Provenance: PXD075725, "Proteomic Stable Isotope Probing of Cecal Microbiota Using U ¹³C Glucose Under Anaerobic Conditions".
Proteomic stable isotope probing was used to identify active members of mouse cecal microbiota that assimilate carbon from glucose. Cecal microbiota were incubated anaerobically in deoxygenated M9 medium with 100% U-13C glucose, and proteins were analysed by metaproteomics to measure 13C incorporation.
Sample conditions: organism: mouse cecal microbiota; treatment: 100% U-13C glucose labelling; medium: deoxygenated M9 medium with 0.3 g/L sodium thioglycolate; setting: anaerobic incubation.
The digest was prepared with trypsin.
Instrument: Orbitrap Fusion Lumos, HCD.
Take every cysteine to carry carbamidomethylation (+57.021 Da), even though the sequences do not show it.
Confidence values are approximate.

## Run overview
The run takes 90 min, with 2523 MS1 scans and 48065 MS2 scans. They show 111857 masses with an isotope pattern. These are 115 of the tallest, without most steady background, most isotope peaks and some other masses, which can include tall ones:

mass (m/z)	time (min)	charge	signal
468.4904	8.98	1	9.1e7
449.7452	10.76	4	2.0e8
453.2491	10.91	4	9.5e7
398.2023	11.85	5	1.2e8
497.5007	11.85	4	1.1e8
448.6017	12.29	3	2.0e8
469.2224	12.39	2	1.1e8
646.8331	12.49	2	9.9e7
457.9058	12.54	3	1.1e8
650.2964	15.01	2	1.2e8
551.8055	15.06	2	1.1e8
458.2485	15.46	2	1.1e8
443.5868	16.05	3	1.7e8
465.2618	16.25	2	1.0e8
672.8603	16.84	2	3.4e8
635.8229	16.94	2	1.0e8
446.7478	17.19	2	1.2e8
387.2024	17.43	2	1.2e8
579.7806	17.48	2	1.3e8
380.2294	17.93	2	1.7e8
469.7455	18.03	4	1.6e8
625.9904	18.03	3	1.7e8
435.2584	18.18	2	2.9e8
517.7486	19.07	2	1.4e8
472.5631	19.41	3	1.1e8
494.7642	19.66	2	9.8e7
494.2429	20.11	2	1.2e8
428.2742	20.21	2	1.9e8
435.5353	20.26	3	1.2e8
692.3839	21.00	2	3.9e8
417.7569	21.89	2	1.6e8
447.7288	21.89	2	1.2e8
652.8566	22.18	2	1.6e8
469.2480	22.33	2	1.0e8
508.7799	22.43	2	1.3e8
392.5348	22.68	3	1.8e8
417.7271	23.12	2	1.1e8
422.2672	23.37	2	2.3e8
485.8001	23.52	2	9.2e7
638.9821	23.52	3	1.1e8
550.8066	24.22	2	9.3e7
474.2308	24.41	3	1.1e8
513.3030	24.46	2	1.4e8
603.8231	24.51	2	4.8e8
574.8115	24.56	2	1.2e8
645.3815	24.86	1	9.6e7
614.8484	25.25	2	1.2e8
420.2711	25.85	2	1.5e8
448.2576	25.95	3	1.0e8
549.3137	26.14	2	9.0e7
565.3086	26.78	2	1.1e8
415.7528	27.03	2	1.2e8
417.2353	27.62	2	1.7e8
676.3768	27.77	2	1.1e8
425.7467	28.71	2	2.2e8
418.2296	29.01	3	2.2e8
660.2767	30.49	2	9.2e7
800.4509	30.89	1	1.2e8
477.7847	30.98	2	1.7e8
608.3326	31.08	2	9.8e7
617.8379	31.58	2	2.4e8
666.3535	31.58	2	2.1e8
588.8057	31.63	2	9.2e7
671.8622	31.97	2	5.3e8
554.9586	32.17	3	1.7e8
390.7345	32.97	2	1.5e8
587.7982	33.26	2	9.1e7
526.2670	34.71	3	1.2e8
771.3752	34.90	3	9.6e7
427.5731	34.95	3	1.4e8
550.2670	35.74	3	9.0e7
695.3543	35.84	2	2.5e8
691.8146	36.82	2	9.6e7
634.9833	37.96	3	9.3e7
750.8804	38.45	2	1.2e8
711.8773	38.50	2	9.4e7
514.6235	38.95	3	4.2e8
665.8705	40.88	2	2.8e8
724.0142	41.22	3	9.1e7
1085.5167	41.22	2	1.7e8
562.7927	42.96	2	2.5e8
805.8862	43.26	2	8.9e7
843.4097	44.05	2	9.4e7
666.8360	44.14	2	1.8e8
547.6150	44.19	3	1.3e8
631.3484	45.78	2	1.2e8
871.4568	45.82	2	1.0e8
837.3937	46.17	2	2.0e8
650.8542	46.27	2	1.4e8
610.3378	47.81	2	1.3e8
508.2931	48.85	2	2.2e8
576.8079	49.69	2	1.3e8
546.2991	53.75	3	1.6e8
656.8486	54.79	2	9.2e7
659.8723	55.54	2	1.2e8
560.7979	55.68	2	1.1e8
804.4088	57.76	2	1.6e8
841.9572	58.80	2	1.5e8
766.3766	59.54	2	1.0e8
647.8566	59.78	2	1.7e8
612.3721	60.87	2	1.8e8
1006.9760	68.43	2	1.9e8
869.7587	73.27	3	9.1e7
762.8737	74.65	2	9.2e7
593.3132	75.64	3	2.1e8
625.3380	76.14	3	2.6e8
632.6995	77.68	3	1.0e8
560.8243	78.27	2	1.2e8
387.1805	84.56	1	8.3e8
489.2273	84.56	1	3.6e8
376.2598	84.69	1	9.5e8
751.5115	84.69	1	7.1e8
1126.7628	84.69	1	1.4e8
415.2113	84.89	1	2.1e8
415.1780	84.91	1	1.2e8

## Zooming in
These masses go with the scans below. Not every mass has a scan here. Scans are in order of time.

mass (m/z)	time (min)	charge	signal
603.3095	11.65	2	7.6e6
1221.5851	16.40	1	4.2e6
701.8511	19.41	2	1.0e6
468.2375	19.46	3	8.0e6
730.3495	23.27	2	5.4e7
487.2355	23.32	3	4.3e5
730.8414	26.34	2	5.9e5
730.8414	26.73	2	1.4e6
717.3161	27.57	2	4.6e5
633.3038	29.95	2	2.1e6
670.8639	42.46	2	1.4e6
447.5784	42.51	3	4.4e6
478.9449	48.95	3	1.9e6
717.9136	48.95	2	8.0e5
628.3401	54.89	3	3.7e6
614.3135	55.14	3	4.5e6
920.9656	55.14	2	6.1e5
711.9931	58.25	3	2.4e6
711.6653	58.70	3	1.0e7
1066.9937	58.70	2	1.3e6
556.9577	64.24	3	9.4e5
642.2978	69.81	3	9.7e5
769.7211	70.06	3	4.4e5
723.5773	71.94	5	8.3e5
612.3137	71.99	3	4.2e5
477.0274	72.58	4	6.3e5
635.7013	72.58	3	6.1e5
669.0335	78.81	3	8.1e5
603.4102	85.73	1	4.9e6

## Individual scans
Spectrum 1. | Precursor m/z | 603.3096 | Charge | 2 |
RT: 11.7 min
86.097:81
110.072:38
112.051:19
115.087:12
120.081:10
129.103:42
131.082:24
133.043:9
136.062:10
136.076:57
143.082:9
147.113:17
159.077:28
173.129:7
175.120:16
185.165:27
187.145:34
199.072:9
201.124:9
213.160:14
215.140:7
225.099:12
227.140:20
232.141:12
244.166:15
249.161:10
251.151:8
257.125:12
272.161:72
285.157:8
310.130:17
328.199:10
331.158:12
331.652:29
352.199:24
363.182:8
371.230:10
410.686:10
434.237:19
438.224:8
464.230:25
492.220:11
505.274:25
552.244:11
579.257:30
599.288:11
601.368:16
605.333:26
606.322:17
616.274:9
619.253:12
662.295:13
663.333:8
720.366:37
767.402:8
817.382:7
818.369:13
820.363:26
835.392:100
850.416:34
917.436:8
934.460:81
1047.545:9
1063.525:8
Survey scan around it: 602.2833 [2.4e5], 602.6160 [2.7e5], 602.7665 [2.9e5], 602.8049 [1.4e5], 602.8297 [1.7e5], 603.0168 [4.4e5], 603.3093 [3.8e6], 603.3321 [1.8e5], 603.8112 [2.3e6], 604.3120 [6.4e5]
Assignments: 86.097 -> Imm-L/I, 131.082 -> a_2, 159.077 -> b_2, 175.120 -> y_1, 185.165 -> internal-IV-CO, 213.160 -> internal-IV, 244.166 -> a_3, 272.161 -> b_3, 371.230 -> b_4, 434.237 -> y_4, 505.274 -> y_5, 606.322 -> y_6, 720.366 -> y_7, 817.382 -> y_8-H2O, 818.369 -> y_8-NH3, 835.392 -> y_8, 917.436 -> y_9-NH3, 934.460 -> y_9, 1047.545 -> y_10
Call: SAIVDNTAGTTR, high

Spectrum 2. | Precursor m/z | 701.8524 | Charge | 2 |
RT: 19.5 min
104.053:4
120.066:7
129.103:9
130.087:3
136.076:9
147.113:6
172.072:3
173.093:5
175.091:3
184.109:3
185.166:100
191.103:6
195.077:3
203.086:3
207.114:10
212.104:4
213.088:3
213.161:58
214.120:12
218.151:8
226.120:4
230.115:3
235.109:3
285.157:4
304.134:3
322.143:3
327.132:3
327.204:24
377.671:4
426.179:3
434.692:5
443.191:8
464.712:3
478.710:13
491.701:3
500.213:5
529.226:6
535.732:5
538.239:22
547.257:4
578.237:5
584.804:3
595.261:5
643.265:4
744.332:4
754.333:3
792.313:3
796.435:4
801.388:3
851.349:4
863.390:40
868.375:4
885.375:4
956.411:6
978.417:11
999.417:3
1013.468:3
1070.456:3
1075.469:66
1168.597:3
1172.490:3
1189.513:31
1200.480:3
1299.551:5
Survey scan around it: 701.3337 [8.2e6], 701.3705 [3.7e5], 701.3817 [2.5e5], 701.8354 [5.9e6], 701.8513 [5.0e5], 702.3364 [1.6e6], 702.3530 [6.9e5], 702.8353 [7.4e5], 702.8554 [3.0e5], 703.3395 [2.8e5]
Assignments: 129.103 -> y_1-H2O, 130.087 -> y_1-NH3, 136.076 -> Imm-Y, 147.113 -> y_1, 207.114 -> a_2, 218.151 -> y_2, 235.109 -> b_2, 304.134 -> b_3-H2O, 322.143 -> b_3, 584.804 -> y_11++, 744.332 -> b_7, 796.435 -> y_7, 1168.597 -> y_11
Call: AYSDGLHQAIEAK, fairly high

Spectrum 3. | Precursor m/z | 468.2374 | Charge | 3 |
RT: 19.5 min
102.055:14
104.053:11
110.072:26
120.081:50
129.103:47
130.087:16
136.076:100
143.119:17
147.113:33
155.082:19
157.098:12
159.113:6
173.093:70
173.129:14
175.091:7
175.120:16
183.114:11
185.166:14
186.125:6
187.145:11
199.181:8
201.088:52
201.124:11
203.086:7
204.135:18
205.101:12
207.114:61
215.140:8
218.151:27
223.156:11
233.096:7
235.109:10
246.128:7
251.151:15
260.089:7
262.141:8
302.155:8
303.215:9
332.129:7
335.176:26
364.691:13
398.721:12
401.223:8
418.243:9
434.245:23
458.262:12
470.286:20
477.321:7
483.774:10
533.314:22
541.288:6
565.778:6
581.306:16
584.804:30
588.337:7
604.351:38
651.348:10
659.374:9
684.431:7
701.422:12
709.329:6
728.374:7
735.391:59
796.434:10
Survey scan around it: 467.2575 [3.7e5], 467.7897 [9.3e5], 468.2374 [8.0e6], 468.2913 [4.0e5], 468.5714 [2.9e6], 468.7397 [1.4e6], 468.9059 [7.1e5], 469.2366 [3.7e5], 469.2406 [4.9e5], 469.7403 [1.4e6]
Same neutral mass as scan 2, in a different charge state and at about the same time. Recurring here: that scan's b_2, y_1, y_2, y_7 and y_11++.
Assignments: 102.055 -> Imm-E, 110.072 -> Imm-H, 129.103 -> y_1-H2O, 130.087 -> y_1-NH3, 136.076 -> Imm-Y, 147.113 -> y_1, 201.124 -> y_2-NH3, 207.114 -> a_2, 218.151 -> y_2, 235.109 -> b_2, 260.089 -> internal-SDG, 398.721 -> y_7++, 483.774 -> y_9++, 541.288 -> y_10++, 584.804 -> y_11++, 659.374 -> y_6, 796.434 -> y_7
Call: AYSDGLHQAIEAK, high

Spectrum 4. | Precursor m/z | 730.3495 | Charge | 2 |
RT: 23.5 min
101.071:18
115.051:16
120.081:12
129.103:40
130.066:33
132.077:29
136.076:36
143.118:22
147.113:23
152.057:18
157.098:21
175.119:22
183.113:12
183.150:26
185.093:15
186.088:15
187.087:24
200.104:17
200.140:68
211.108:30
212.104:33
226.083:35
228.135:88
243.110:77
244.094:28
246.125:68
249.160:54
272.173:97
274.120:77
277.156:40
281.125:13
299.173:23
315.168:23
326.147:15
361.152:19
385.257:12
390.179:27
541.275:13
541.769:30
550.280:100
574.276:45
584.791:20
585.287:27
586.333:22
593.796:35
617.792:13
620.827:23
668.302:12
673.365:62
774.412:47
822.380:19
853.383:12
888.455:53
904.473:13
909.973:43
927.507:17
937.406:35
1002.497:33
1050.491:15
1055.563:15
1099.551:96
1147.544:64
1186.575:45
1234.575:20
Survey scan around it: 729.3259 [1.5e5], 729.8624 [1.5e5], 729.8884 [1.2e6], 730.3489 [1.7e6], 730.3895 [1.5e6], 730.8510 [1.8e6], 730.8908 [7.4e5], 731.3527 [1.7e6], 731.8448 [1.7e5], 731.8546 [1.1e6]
Assignments: 157.098 -> internal-SP-CO, 175.119 -> y_1, 185.093 -> internal-SP, 200.140 -> internal-NI-CO, 212.104 -> internal-PN, 228.135 -> internal-NI, 246.125 -> a_2, 272.173 -> y_2, 274.120 -> b_2, 315.168 -> internal-SNI, 326.147 -> internal-PNN, 361.152 -> b_3, 385.257 -> y_3, 541.275 -> y_10-H2O++, 541.769 -> y_10-NH3++, 550.280 -> y_10++, 584.791 -> y_11-H2O++, 585.287 -> y_11-NH3++, 586.333 -> y_5, 593.796 -> y_11++, 673.365 -> y_6, 774.412 -> y_7, 888.455 -> y_8, 1002.497 -> y_9, 1099.551 -> y_10, 1186.575 -> y_11
Call: SWSPNNTSSNIPR, high

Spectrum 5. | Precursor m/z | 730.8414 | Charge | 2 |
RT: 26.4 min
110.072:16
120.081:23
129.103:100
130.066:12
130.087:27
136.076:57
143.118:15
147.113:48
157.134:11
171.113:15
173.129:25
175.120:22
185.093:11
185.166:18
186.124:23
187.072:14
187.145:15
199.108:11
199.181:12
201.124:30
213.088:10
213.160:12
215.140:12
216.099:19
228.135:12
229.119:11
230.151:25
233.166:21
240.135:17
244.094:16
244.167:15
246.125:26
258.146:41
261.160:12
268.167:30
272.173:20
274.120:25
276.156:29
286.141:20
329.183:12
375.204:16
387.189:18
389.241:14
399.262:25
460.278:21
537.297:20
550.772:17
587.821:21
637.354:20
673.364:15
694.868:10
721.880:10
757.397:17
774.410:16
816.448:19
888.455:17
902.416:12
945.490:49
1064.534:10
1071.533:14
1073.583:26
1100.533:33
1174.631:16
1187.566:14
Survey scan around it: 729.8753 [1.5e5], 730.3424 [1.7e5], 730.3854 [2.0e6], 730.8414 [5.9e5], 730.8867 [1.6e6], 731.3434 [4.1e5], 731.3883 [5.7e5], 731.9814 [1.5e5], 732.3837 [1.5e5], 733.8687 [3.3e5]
Against scan 4, the neutral mass is about 0.98 Da heavier. The peaks in common include that scan's b_2, y_1, y_2, y_6, y_7 and y_8. Shifted by that mass, divided by the ion's charge: scan 4's y_10 to 1100.533, y_10++ to 550.772, y_11 to 1187.566.
Assignments: 175.120 -> y_1, 246.125 -> a_2, 272.173 -> y_2, 274.120 -> b_2, 550.772 -> y_10++, 673.364 -> y_6, 774.410 -> y_7, 888.455 -> y_8, 1100.533 -> y_10, 1187.566 -> y_11
Call: SWSPN[Deamidated]NTSSNIPR, fairly high

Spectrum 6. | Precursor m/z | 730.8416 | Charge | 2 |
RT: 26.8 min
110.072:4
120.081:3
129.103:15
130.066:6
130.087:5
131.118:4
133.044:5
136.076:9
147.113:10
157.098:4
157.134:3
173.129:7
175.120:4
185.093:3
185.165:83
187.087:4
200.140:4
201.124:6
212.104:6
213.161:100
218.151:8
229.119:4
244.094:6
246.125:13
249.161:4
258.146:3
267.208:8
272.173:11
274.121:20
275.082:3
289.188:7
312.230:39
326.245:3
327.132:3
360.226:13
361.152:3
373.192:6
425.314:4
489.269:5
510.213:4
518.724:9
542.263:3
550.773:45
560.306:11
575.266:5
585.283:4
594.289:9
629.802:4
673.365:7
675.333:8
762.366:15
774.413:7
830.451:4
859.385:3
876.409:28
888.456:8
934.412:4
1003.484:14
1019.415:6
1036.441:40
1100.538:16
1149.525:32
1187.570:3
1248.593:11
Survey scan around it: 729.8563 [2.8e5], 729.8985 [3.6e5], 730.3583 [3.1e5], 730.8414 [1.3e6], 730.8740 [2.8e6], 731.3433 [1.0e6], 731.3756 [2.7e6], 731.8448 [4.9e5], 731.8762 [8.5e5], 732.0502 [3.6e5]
The same precursor as scan 5 and at about the same time. The peaks in common include scan 5's y_1, y_2, y_6, y_7, y_8, y_10, y_10++ and y_11.
Assignments: 175.120 -> y_1, 246.125 -> a_2, 272.173 -> y_2, 274.121 -> b_2, 327.132 -> internal-PN[Deamidated]N, 361.152 -> b_3, 542.263 -> y_10-NH3++, 550.773 -> y_10++, 585.283 -> y_11-H2O++, 594.289 -> y_11++, 673.365 -> y_6, 774.413 -> y_7, 888.456 -> y_8, 1003.484 -> y_9, 1100.538 -> y_10, 1187.570 -> y_11
Call: SWSPN[Deamidated]NTSSNIPR, high

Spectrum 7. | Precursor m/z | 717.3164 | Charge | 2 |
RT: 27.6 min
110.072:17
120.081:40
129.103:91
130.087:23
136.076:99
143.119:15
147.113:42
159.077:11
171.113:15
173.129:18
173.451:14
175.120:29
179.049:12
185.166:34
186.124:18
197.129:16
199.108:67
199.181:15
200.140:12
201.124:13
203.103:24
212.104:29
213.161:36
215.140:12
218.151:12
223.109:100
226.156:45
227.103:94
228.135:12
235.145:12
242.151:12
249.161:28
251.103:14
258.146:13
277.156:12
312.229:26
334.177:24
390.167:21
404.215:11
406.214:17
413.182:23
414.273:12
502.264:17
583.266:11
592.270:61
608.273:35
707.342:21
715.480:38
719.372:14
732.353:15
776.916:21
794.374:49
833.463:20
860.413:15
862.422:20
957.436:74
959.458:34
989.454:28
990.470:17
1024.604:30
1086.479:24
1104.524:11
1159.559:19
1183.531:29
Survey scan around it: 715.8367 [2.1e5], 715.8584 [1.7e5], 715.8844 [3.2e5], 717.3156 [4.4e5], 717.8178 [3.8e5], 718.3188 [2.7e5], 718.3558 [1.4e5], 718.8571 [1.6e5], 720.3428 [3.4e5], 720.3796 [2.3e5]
Assignments: 129.103 -> y_1-H2O, 130.087 -> y_1-NH3, 136.076 -> Imm-Y, 147.113 -> y_1, 223.109 -> a_2, 251.103 -> b_2, 390.167 -> internal-YPE, 406.214 -> y_3, 583.266 -> y_10-H2O++, 592.270 -> y_10++, 608.273 -> y_5, 707.342 -> y_6, 794.374 -> y_7, 957.436 -> y_8, 1086.479 -> y_9, 1183.531 -> y_10
Call: SYPEYSVSDCVK, high

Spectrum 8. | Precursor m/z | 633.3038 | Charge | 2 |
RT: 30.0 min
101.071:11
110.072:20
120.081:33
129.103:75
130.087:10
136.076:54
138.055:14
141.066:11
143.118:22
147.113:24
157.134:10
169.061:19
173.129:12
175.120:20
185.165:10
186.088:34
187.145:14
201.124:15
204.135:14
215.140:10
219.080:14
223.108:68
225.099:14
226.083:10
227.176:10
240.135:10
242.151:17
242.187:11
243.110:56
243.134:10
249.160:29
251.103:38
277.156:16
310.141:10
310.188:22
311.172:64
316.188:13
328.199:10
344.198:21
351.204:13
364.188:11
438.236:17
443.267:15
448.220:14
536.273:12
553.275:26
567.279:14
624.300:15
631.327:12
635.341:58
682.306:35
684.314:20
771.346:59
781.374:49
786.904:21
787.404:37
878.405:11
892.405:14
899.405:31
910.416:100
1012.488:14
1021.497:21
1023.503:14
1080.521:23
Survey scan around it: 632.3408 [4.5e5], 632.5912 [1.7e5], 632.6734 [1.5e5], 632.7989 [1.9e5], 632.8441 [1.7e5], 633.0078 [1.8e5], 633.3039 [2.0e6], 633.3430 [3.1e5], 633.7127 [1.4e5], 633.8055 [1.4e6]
Assignments: 120.081 -> Imm-F, 129.103 -> y_1-H2O, 130.087 -> y_1-NH3, 147.113 -> y_1, 169.061 -> b_2-NH3, 186.088 -> b_2, 204.135 -> y_2, 225.099 -> b_3-H2O, 226.083 -> b_3-NH3, 243.110 -> b_3, 351.204 -> y_3, 438.236 -> y_4, 567.279 -> y_5, 624.300 -> parent-H2O++, 682.306 -> y_6, 781.374 -> y_7, 892.405 -> y_8-H2O, 910.416 -> y_8, 1023.503 -> y_9, 1080.521 -> y_10
Call: ANGIEVDESFGK, high
Looks chimeric with: SYLQSMGYSAR (2+), giving 175.120 -> y_1, 251.103 -> b_2, 364.188 -> b_3, 553.275 -> y_5, 684.314 -> y_6, 771.346 -> y_7, 899.405 -> y_8, 1012.488 -> y_9

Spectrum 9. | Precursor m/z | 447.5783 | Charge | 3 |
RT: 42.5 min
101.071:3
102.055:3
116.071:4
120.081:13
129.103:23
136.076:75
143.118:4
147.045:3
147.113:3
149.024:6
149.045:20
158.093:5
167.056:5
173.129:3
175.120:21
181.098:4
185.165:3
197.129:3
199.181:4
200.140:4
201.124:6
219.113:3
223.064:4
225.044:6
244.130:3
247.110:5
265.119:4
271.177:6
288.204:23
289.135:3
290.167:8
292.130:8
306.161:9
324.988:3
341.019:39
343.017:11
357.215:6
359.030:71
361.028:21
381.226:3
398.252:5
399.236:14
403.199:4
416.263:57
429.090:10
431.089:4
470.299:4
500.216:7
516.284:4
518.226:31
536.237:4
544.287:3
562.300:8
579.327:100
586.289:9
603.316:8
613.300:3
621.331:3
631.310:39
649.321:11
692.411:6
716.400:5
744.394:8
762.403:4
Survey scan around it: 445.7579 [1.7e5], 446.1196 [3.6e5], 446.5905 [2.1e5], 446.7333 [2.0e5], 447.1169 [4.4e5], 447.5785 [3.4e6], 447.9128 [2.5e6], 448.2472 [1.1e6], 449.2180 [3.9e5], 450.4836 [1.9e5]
Assignments: 101.071 -> Imm-Q, 102.055 -> a_1, 136.076 -> Imm-Y, 158.093 -> y_1-NH3, 175.120 -> y_1, 244.130 -> internal-KD, 265.119 -> a_2, 271.177 -> y_2-NH3, 288.204 -> y_2, 290.167 -> y_4++, 292.130 -> internal-YQ, 357.215 -> internal-KDL, 398.252 -> y_3-H2O, 399.236 -> y_3-NH3, 403.199 -> b_3-H2O, 416.263 -> y_3, 470.299 -> internal-KDLL, 518.226 -> b_4-H2O, 536.237 -> b_4, 562.300 -> y_4-NH3, 579.327 -> y_4, 621.331 -> a_5, 631.310 -> b_5-H2O, 649.321 -> b_5, 692.411 -> y_5, 744.394 -> b_6-H2O, 762.403 -> b_6
Call: EYKDLLYQIR, fairly high

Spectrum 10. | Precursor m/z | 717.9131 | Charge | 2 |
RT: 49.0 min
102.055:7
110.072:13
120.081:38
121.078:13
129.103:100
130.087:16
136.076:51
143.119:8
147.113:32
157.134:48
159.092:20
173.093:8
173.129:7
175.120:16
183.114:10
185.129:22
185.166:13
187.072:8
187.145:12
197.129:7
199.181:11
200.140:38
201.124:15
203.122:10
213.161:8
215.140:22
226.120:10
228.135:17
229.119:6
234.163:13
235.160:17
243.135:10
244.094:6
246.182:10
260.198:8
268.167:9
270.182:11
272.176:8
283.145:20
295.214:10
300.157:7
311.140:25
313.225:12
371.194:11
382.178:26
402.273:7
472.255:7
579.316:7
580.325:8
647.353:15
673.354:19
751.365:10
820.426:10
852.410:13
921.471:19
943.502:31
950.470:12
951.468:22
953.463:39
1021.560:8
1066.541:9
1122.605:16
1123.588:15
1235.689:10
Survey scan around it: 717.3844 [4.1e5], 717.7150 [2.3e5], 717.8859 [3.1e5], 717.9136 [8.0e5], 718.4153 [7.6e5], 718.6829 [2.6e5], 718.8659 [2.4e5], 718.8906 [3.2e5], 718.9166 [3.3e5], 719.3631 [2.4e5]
Assignments: 102.055 -> Imm-E, 120.081 -> Imm-F, 129.103 -> y_1-H2O, 130.087 -> y_1-NH3, 147.113 -> y_1, 183.114 -> b_2-NH3, 200.140 -> b_2, 260.198 -> y_2, 295.214 -> b_3-H2O, 313.225 -> b_3, 579.316 -> b_11-H2O++, 1021.560 -> y_9, 1122.605 -> y_10, 1235.689 -> y_11
Call: AKLTTAEFIEAIK, fairly high
Looks chimeric with: AIEGLTTGDAFDVK (2+), giving 185.129 -> b_2, 246.182 -> y_2, 371.194 -> b_4, 751.365 -> y_7, 852.410 -> y_8, 953.463 -> y_9, 1066.541 -> y_10

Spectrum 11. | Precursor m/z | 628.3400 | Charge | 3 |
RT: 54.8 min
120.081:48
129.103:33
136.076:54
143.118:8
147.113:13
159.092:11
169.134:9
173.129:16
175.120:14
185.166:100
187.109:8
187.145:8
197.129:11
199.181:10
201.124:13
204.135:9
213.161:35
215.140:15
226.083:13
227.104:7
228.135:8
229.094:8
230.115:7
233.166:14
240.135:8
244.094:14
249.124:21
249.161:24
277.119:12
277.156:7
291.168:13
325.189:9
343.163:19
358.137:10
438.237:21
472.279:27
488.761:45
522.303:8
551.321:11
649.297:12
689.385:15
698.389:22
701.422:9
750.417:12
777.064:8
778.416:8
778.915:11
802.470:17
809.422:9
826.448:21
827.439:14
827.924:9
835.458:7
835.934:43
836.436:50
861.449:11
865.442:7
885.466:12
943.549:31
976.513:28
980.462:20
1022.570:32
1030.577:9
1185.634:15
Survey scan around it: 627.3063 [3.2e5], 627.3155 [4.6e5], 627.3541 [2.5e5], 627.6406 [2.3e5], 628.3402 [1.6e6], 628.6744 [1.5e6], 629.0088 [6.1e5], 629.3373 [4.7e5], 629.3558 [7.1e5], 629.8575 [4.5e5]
Assignments: 120.081 -> Imm-F, 129.103 -> y_1-H2O, 136.076 -> Imm-Y, 147.113 -> y_1, 169.134 -> internal-PV-CO, 185.166 -> a_2, 187.109 -> y_2-NH3, 197.129 -> internal-PV, 204.135 -> y_2, 213.161 -> b_2, 226.083 -> internal-NE-H2O, 228.135 -> internal-VQ, 229.094 -> internal-NN, 244.094 -> internal-NE, 291.168 -> y_3, 325.189 -> internal-PVQ, 358.137 -> internal-NNE, 438.237 -> y_4, 551.321 -> y_5, 698.389 -> b_6, 778.915 -> y_13++, 809.422 -> y_7-NH3, 826.448 -> y_7, 835.934 -> y_14++, 836.436 -> y_14++ M+1, 861.449 -> b_7, 885.466 -> y_15++, 1022.570 -> y_9, 1185.634 -> b_10
Call: IVNNEKYPVQFIFSGK, high

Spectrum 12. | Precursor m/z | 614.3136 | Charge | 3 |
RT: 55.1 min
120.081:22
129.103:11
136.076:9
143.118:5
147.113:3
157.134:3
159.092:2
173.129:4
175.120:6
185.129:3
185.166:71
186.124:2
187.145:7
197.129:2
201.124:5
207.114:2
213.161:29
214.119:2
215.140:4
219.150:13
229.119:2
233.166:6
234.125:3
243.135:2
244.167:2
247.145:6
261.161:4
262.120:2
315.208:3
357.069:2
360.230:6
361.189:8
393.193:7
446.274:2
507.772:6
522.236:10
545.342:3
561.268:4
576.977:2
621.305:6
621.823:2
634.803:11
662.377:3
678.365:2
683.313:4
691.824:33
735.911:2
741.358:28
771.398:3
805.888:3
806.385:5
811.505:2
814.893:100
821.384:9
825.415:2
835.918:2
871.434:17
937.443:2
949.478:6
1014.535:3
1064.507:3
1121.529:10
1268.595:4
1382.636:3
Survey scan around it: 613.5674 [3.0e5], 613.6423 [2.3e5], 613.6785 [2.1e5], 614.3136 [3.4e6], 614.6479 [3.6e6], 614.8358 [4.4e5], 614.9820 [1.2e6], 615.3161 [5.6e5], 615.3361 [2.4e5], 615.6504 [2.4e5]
Assignments: 120.081 -> Imm-F, 175.120 -> y_1, 185.166 -> a_2, 186.124 -> internal-VN-CO, 201.124 -> internal-VE-CO, 213.161 -> b_2, 214.119 -> internal-VN, 219.150 -> internal-FV-CO, 229.119 -> internal-VE, 233.166 -> internal-LF-CO, 234.125 -> internal-NF-CO, 247.145 -> internal-FV, 261.161 -> internal-LF, 262.120 -> internal-NF, 360.230 -> b_3, 361.189 -> internal-FVN, 393.193 -> y_3, 522.236 -> y_4, 561.268 -> y_10++, 621.305 -> y_5, 634.803 -> y_11++, 683.313 -> y_12-NH3++, 691.824 -> y_12++, 741.358 -> y_13++, 805.888 -> y_14-H2O++, 806.385 -> y_14-NH3++, 814.893 -> y_14++, 821.384 -> y_7, 871.434 -> y_15++, 949.478 -> y_8, 1064.507 -> y_9, 1121.529 -> y_10, 1268.595 -> y_11, 1382.636 -> y_12
Call: VLFVNFGDKEAVESMR, high

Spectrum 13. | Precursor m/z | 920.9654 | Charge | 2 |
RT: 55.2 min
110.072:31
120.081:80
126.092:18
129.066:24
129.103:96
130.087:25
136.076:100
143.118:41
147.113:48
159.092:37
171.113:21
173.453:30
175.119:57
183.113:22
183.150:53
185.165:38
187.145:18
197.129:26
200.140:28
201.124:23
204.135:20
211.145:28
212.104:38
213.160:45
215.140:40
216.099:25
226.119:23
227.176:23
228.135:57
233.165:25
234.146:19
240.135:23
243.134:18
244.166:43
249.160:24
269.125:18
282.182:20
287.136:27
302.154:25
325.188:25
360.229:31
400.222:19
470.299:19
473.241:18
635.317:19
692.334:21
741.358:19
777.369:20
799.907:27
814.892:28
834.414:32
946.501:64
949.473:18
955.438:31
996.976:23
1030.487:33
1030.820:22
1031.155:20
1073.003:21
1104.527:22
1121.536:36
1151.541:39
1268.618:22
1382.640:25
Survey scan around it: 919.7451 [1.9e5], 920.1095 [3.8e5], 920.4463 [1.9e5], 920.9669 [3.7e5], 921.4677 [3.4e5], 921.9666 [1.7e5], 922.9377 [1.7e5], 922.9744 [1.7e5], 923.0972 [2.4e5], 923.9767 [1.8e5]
The same neutral mass as scan 12, at another charge and at about the same time. Recurring here: that scan's b_2, b_3, y_1, y_8, y_10, y_12, y_13++ and y_14++.
Assignments: 120.081 -> Imm-F, 175.119 -> y_1, 185.165 -> a_2, 213.160 -> b_2, 360.229 -> b_3, 741.358 -> y_13++, 814.892 -> y_14++, 949.473 -> y_8, 1121.536 -> y_10, 1382.640 -> y_12
Call: VLFVNFGDKEAVESMR, high

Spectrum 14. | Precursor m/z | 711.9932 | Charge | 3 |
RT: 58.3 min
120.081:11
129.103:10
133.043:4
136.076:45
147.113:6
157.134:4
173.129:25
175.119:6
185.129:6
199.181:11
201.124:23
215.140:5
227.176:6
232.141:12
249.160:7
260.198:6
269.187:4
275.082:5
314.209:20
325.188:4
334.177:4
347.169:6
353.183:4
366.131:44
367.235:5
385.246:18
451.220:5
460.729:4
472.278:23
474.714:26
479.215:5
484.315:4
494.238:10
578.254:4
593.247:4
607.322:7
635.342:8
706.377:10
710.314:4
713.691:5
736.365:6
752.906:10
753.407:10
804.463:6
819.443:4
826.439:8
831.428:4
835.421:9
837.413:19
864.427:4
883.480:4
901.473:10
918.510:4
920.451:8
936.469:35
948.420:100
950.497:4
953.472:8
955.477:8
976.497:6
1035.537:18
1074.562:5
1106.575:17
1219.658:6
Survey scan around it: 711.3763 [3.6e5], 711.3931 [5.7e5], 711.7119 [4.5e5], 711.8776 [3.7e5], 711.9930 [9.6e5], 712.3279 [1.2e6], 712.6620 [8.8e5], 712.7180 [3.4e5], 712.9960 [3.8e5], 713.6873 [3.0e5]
Assignments: 120.081 -> Imm-F, 133.043 -> a_1, 136.076 -> Imm-Y, 175.119 -> y_1, 232.141 -> y_2, 275.082 -> b_2, 347.169 -> y_3, 494.238 -> y_4, 607.322 -> y_5, 736.365 -> y_6, 837.413 -> y_7, 950.497 -> y_8
Call: CNFNYNKNEITELFN[Deamidated]GR, high

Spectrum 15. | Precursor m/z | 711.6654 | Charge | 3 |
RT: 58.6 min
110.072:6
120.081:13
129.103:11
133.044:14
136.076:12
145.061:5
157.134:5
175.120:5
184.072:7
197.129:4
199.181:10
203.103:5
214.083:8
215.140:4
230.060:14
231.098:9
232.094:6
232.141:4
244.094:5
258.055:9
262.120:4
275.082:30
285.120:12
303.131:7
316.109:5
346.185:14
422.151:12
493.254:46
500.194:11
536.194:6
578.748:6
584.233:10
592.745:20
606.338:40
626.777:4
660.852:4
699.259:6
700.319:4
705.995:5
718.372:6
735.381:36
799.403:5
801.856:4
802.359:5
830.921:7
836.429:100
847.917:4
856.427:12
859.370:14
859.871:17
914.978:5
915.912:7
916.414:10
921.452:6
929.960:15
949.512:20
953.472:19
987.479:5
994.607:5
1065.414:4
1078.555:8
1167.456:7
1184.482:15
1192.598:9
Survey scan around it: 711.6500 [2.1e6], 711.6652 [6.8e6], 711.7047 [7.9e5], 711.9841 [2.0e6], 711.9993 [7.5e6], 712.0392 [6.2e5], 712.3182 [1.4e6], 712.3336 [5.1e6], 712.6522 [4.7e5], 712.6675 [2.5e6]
Against scan 14, the neutral mass is about 0.98 Da lighter. Recurring here: that scan's b_2, y_1 and y_2. Shifted by that mass: scan 14's y_3 to 346.185, y_4 to 493.254, y_5 to 606.338, y_6 to 735.381, y_7 to 836.429.
Assignments: 120.081 -> Imm-F, 133.044 -> a_1, 136.076 -> Imm-Y, 175.120 -> y_1, 197.129 -> internal-IT-H2O, 203.103 -> internal-TE-CO, 215.140 -> internal-IT, 231.098 -> internal-TE, 232.141 -> y_2, 244.094 -> internal-NE, 258.055 -> b_2-NH3, 262.120 -> internal-NF, 275.082 -> b_2, 346.185 -> y_3, 422.151 -> b_3, 493.254 -> y_4, 536.194 -> b_4, 584.233 -> b_9-NH3++, 592.745 -> b_9++, 606.338 -> y_5, 660.852 -> y_11++, 699.259 -> b_5, 705.995 -> parent-NH3+++, 735.381 -> y_6, 799.403 -> y_13++, 836.429 -> y_7, 847.917 -> y_14-NH3++, 856.427 -> y_14++, 921.452 -> y_15-NH3++, 929.960 -> y_15++, 949.512 -> y_8, 1078.555 -> y_9, 1167.456 -> b_9-NH3, 1184.482 -> b_9, 1192.598 -> y_10
Call: CNFNYNKNEITELFNGR, high

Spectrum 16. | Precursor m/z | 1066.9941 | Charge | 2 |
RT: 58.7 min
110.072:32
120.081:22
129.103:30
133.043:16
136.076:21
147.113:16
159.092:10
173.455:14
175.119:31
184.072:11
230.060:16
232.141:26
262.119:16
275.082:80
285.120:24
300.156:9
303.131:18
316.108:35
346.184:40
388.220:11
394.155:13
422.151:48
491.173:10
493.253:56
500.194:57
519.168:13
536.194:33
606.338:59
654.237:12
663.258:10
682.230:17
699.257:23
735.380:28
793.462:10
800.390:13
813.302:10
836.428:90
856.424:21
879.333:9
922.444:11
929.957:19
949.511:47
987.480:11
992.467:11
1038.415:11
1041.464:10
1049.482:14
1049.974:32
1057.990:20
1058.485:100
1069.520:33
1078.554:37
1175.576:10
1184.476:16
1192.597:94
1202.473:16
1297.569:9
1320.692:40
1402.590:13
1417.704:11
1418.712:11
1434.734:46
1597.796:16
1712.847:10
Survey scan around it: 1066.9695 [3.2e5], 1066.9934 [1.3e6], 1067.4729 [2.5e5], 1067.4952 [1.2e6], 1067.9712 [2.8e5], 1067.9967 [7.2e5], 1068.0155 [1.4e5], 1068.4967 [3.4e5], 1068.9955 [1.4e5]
The same neutral mass as scan 15, at another charge and at about the same time. The peaks in common include scan 15's y_5, y_6, y_7, y_8, y_9, y_10, y_14++ and y_15++.
Assignments: 120.081 -> Imm-F, 133.043 -> a_1, 136.076 -> Imm-Y, 175.119 -> y_1, 232.141 -> y_2, 262.119 -> internal-NF, 275.082 -> b_2, 346.184 -> y_3, 394.155 -> a_3, 422.151 -> b_3, 493.253 -> y_4, 519.168 -> b_4-NH3, 536.194 -> b_4, 606.338 -> y_5, 682.230 -> b_5-NH3, 699.257 -> b_5, 735.380 -> y_6, 813.302 -> b_6, 836.428 -> y_7, 856.424 -> y_14++, 929.957 -> y_15++, 949.511 -> y_8, 1038.415 -> b_8-NH3, 1057.990 -> parent-H2O++, 1058.485 -> parent-NH3++, 1078.554 -> y_9, 1175.576 -> y_10-NH3, 1184.476 -> b_9, 1192.597 -> y_10, 1297.569 -> b_10, 1320.692 -> y_11, 1417.704 -> y_12-NH3, 1418.712 -> y_12-NH3 M+1, 1434.734 -> y_12, 1597.796 -> y_13
Call: CNFNYNKNEITELFNGR, high

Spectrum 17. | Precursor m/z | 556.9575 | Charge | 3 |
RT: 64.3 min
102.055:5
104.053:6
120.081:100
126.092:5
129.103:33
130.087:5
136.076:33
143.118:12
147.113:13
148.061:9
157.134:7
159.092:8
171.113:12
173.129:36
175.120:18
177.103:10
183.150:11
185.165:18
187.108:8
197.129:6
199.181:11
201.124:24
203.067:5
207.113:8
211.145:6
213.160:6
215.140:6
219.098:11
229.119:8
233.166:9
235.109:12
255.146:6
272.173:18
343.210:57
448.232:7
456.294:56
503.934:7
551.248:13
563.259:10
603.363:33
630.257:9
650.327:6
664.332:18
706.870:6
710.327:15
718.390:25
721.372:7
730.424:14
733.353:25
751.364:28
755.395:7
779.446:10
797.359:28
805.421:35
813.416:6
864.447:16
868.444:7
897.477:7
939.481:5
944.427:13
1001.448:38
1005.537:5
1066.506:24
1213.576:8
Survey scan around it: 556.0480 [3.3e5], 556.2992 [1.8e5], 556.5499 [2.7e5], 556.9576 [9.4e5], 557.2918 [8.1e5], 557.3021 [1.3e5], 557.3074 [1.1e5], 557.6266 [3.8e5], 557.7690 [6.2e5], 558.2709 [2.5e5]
Assignments: 120.081 -> Imm-F, 136.076 -> Imm-Y, 173.129 -> internal-LS-CO, 175.120 -> y_1, 201.124 -> internal-LS, 203.067 -> internal-SD, 255.146 -> b_3-H2O, 272.173 -> y_2, 343.210 -> y_3, 456.294 -> y_4, 551.248 -> b_5, 603.363 -> y_5, 664.332 -> b_6, 718.390 -> y_6, 733.353 -> b_7-H2O, 751.364 -> b_7, 805.421 -> y_7, 864.447 -> b_8, 1005.537 -> y_9, 1066.506 -> b_10, 1213.576 -> b_11
Call: KGSDYLSLSDFIAPR, high

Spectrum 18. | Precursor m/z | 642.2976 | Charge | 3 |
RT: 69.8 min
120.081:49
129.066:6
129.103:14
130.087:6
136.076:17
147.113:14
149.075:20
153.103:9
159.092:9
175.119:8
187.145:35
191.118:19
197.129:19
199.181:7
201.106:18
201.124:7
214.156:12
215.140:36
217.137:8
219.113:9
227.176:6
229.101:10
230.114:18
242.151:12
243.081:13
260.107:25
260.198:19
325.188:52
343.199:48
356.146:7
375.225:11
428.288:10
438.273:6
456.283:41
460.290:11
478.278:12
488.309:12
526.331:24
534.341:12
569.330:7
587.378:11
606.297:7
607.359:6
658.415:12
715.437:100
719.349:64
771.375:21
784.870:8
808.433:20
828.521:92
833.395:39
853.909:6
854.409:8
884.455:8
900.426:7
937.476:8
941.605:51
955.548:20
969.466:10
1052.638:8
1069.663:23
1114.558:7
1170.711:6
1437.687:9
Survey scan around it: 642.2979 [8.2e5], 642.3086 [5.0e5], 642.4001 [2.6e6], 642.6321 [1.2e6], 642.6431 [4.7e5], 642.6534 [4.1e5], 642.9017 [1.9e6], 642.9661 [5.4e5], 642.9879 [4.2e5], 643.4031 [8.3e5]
Assignments: 120.081 -> Imm-F, 129.103 -> y_1-H2O, 130.087 -> y_1-NH3, 147.113 -> y_1, 243.081 -> b_2-NH3, 260.107 -> b_2, 606.297 -> y_9++, 719.349 -> y_11++, 784.870 -> y_12++, 833.395 -> y_13++, 969.466 -> y_7, 1437.687 -> y_11
Call: MQPMPEEIFCEMVRK, fairly high

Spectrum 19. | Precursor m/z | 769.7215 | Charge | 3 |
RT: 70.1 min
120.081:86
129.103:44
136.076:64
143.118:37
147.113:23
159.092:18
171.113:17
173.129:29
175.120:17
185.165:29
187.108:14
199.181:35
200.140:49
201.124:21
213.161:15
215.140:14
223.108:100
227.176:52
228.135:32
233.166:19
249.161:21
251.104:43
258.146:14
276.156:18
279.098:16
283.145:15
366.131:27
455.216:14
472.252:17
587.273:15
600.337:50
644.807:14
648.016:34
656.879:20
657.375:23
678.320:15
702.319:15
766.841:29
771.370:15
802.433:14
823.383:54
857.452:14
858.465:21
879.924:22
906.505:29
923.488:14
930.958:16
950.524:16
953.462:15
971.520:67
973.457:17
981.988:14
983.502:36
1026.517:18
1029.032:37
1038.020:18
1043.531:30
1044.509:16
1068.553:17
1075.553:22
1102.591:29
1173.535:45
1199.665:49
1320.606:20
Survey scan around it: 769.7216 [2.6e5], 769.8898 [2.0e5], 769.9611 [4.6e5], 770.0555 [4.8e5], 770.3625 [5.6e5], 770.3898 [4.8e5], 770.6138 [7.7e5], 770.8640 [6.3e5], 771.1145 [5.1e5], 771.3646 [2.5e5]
Assignments: 120.081 -> Imm-F, 136.076 -> Imm-Y, 175.120 -> y_1, 223.108 -> a_2, 251.104 -> b_2, 366.131 -> b_3, 455.216 -> internal-DPEL, 648.016 -> y_17+++, 858.465 -> y_15++, 879.924 -> b_16-NH3++, 971.520 -> y_17++, 1029.032 -> y_18++, 1075.553 -> y_9
Call: SYDPELDSVLLGFPNKEVER, fairly high

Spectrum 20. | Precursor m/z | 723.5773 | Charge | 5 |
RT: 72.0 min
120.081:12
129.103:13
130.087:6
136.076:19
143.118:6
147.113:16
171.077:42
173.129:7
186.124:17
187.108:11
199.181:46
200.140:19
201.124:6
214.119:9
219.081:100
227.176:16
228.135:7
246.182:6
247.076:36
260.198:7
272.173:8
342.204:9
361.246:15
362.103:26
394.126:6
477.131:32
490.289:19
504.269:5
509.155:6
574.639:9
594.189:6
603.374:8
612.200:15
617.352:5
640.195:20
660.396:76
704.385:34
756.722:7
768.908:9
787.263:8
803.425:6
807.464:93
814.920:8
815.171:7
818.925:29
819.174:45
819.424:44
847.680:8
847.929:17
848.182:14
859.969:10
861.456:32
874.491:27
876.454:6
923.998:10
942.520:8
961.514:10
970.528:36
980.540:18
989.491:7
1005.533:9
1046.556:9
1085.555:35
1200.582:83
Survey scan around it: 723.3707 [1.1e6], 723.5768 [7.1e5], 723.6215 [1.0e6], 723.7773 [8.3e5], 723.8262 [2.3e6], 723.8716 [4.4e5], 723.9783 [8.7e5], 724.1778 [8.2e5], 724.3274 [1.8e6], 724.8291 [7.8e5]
Assignments: 120.081 -> Imm-F, 129.103 -> y_1-H2O, 130.087 -> y_1-NH3, 147.113 -> y_1, 199.181 -> a_2, 227.176 -> b_2, 246.182 -> y_2, 342.204 -> b_3, 504.269 -> y_4, 617.352 -> y_5, 704.385 -> y_6, 874.491 -> y_8, 1005.533 -> y_9
Call: LLDPPLHEFVPHQTATQKELANEMGISLEEVK, fairly high

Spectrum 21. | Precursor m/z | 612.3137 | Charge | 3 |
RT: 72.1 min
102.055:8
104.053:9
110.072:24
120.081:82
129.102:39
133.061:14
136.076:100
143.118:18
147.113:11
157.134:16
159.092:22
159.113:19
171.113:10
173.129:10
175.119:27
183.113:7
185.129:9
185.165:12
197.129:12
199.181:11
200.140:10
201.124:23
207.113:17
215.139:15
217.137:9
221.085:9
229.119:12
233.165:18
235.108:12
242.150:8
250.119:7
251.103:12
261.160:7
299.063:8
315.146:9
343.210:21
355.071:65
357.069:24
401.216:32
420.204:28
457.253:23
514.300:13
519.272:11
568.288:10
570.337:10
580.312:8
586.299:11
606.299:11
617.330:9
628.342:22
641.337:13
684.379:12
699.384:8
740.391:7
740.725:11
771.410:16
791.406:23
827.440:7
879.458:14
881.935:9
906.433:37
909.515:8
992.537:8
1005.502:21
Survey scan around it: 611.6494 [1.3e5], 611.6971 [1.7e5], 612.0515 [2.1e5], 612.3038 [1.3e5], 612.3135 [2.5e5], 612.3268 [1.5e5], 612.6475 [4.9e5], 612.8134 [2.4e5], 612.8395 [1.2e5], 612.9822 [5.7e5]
Assignments: 102.055 -> Imm-E, 104.053 -> Imm-M, 110.072 -> Imm-H, 120.081 -> Imm-F, 175.119 -> y_1, 606.299 -> parent-H2O+++, 641.337 -> y_5
Call: KNNDLAMFFIHELSR, very low

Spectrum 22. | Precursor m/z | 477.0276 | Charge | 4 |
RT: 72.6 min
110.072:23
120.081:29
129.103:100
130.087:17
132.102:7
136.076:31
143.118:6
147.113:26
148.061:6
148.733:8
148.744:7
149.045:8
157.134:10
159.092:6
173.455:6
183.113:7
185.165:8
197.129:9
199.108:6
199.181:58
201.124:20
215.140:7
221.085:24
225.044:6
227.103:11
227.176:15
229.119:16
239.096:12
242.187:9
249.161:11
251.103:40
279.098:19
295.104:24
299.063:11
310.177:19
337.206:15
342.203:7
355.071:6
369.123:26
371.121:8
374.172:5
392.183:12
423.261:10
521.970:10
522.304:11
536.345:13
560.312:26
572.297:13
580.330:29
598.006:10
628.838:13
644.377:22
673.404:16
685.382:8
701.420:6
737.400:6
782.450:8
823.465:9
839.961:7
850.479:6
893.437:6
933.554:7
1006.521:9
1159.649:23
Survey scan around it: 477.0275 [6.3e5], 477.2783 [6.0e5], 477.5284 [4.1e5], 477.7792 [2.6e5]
Assignments: 110.072 -> Imm-H, 120.081 -> Imm-F, 129.103 -> y_1-H2O, 130.087 -> y_1-NH3, 136.076 -> Imm-Y, 147.113 -> y_1, 199.108 -> internal-PE-CO, 199.181 -> a_2, 201.124 -> internal-LD-CO, 227.103 -> internal-PE, 227.176 -> b_2, 229.119 -> internal-LD, 242.187 -> internal-IK, 251.103 -> internal-DY-CO, 279.098 -> internal-DY, 310.177 -> y_2, 337.206 -> y_5++, 342.203 -> b_3, 374.172 -> internal-PEF, 392.183 -> internal-LDY, 423.261 -> y_3, 521.970 -> y_12+++, 522.304 -> y_12+++ M+1, 536.345 -> y_4, 560.312 -> b_9++, 580.330 -> y_9++, 598.006 -> y_14+++, 644.377 -> y_10++, 673.404 -> y_5, 685.382 -> b_11++, 737.400 -> internal-PEFIHI, 782.450 -> y_12++, 839.961 -> y_13++, 933.554 -> y_7, 1159.649 -> y_9
Call: LLDYIKPEFIHILYK, high

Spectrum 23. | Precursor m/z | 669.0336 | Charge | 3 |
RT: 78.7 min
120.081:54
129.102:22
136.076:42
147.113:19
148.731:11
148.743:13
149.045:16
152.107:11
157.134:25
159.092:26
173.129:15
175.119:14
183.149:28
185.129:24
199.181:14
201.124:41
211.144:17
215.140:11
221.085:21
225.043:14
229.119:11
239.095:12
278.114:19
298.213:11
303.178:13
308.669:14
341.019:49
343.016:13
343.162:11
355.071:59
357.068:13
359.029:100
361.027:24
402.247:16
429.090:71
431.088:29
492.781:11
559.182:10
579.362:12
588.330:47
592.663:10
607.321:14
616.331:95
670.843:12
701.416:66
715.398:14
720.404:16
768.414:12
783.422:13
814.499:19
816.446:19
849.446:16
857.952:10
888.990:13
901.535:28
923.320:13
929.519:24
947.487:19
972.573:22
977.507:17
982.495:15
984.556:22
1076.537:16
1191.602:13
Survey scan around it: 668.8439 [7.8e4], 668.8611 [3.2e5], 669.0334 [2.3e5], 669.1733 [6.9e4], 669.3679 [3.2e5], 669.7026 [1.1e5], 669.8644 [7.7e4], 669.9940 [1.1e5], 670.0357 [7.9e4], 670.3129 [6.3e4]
Assignments: 159.092 -> Imm-W, 175.119 -> y_1, 303.178 -> y_3, 343.162 -> internal-AGVD, 402.247 -> y_4, 588.330 -> y_5, 607.321 -> b_6, 701.416 -> y_6, 720.404 -> b_7, 814.499 -> y_7, 849.446 -> b_8, 929.519 -> y_8, 977.507 -> b_10, 1191.602 -> b_12
Call: AHVLDALEAGVDILWVGAR, high

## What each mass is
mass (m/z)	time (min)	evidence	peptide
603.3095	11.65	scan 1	SAIVDNTAGTTR
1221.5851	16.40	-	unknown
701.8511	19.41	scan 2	AYSDGLHQAIEAK
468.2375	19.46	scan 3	AYSDGLHQAIEAK
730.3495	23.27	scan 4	SWSPNNTSSNIPR
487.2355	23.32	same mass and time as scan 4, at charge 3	SWSPNNTSSNIPR
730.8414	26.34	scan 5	SWSPN[Deamidated]NTSSNIPR
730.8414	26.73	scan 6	SWSPN[Deamidated]NTSSNIPR
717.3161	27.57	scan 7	SYPEYSVSDCVK
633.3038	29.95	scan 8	ANGIEVDESFGK
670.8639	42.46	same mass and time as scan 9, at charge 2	EYKDLLYQIR
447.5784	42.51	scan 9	EYKDLLYQIR
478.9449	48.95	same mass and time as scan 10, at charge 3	AKLTTAEFIEAIK
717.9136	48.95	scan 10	AKLTTAEFIEAIK
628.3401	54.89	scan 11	IVNNEKYPVQFIFSGK
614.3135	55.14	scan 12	VLFVNFGDKEAVESMR
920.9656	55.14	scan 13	VLFVNFGDKEAVESMR
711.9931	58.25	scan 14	CNFNYNKNEITELFN[Deamidated]GR
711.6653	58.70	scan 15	CNFNYNKNEITELFNGR
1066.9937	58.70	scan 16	CNFNYNKNEITELFNGR
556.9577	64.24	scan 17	KGSDYLSLSDFIAPR
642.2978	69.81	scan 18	MQPMPEEIFCEMVRK
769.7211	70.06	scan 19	SYDPELDSVLLGFPNKEVER
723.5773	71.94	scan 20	LLDPPLHEFVPHQTATQKELANEMGISLEEVK
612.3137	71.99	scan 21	KNNDLAMFFIHELSR (only a guess)
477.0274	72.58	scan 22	LLDYIKPEFIHILYK
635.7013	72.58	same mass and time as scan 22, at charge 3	LLDYIKPEFIHILYK
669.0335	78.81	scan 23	AHVLDALEAGVDILWVGAR
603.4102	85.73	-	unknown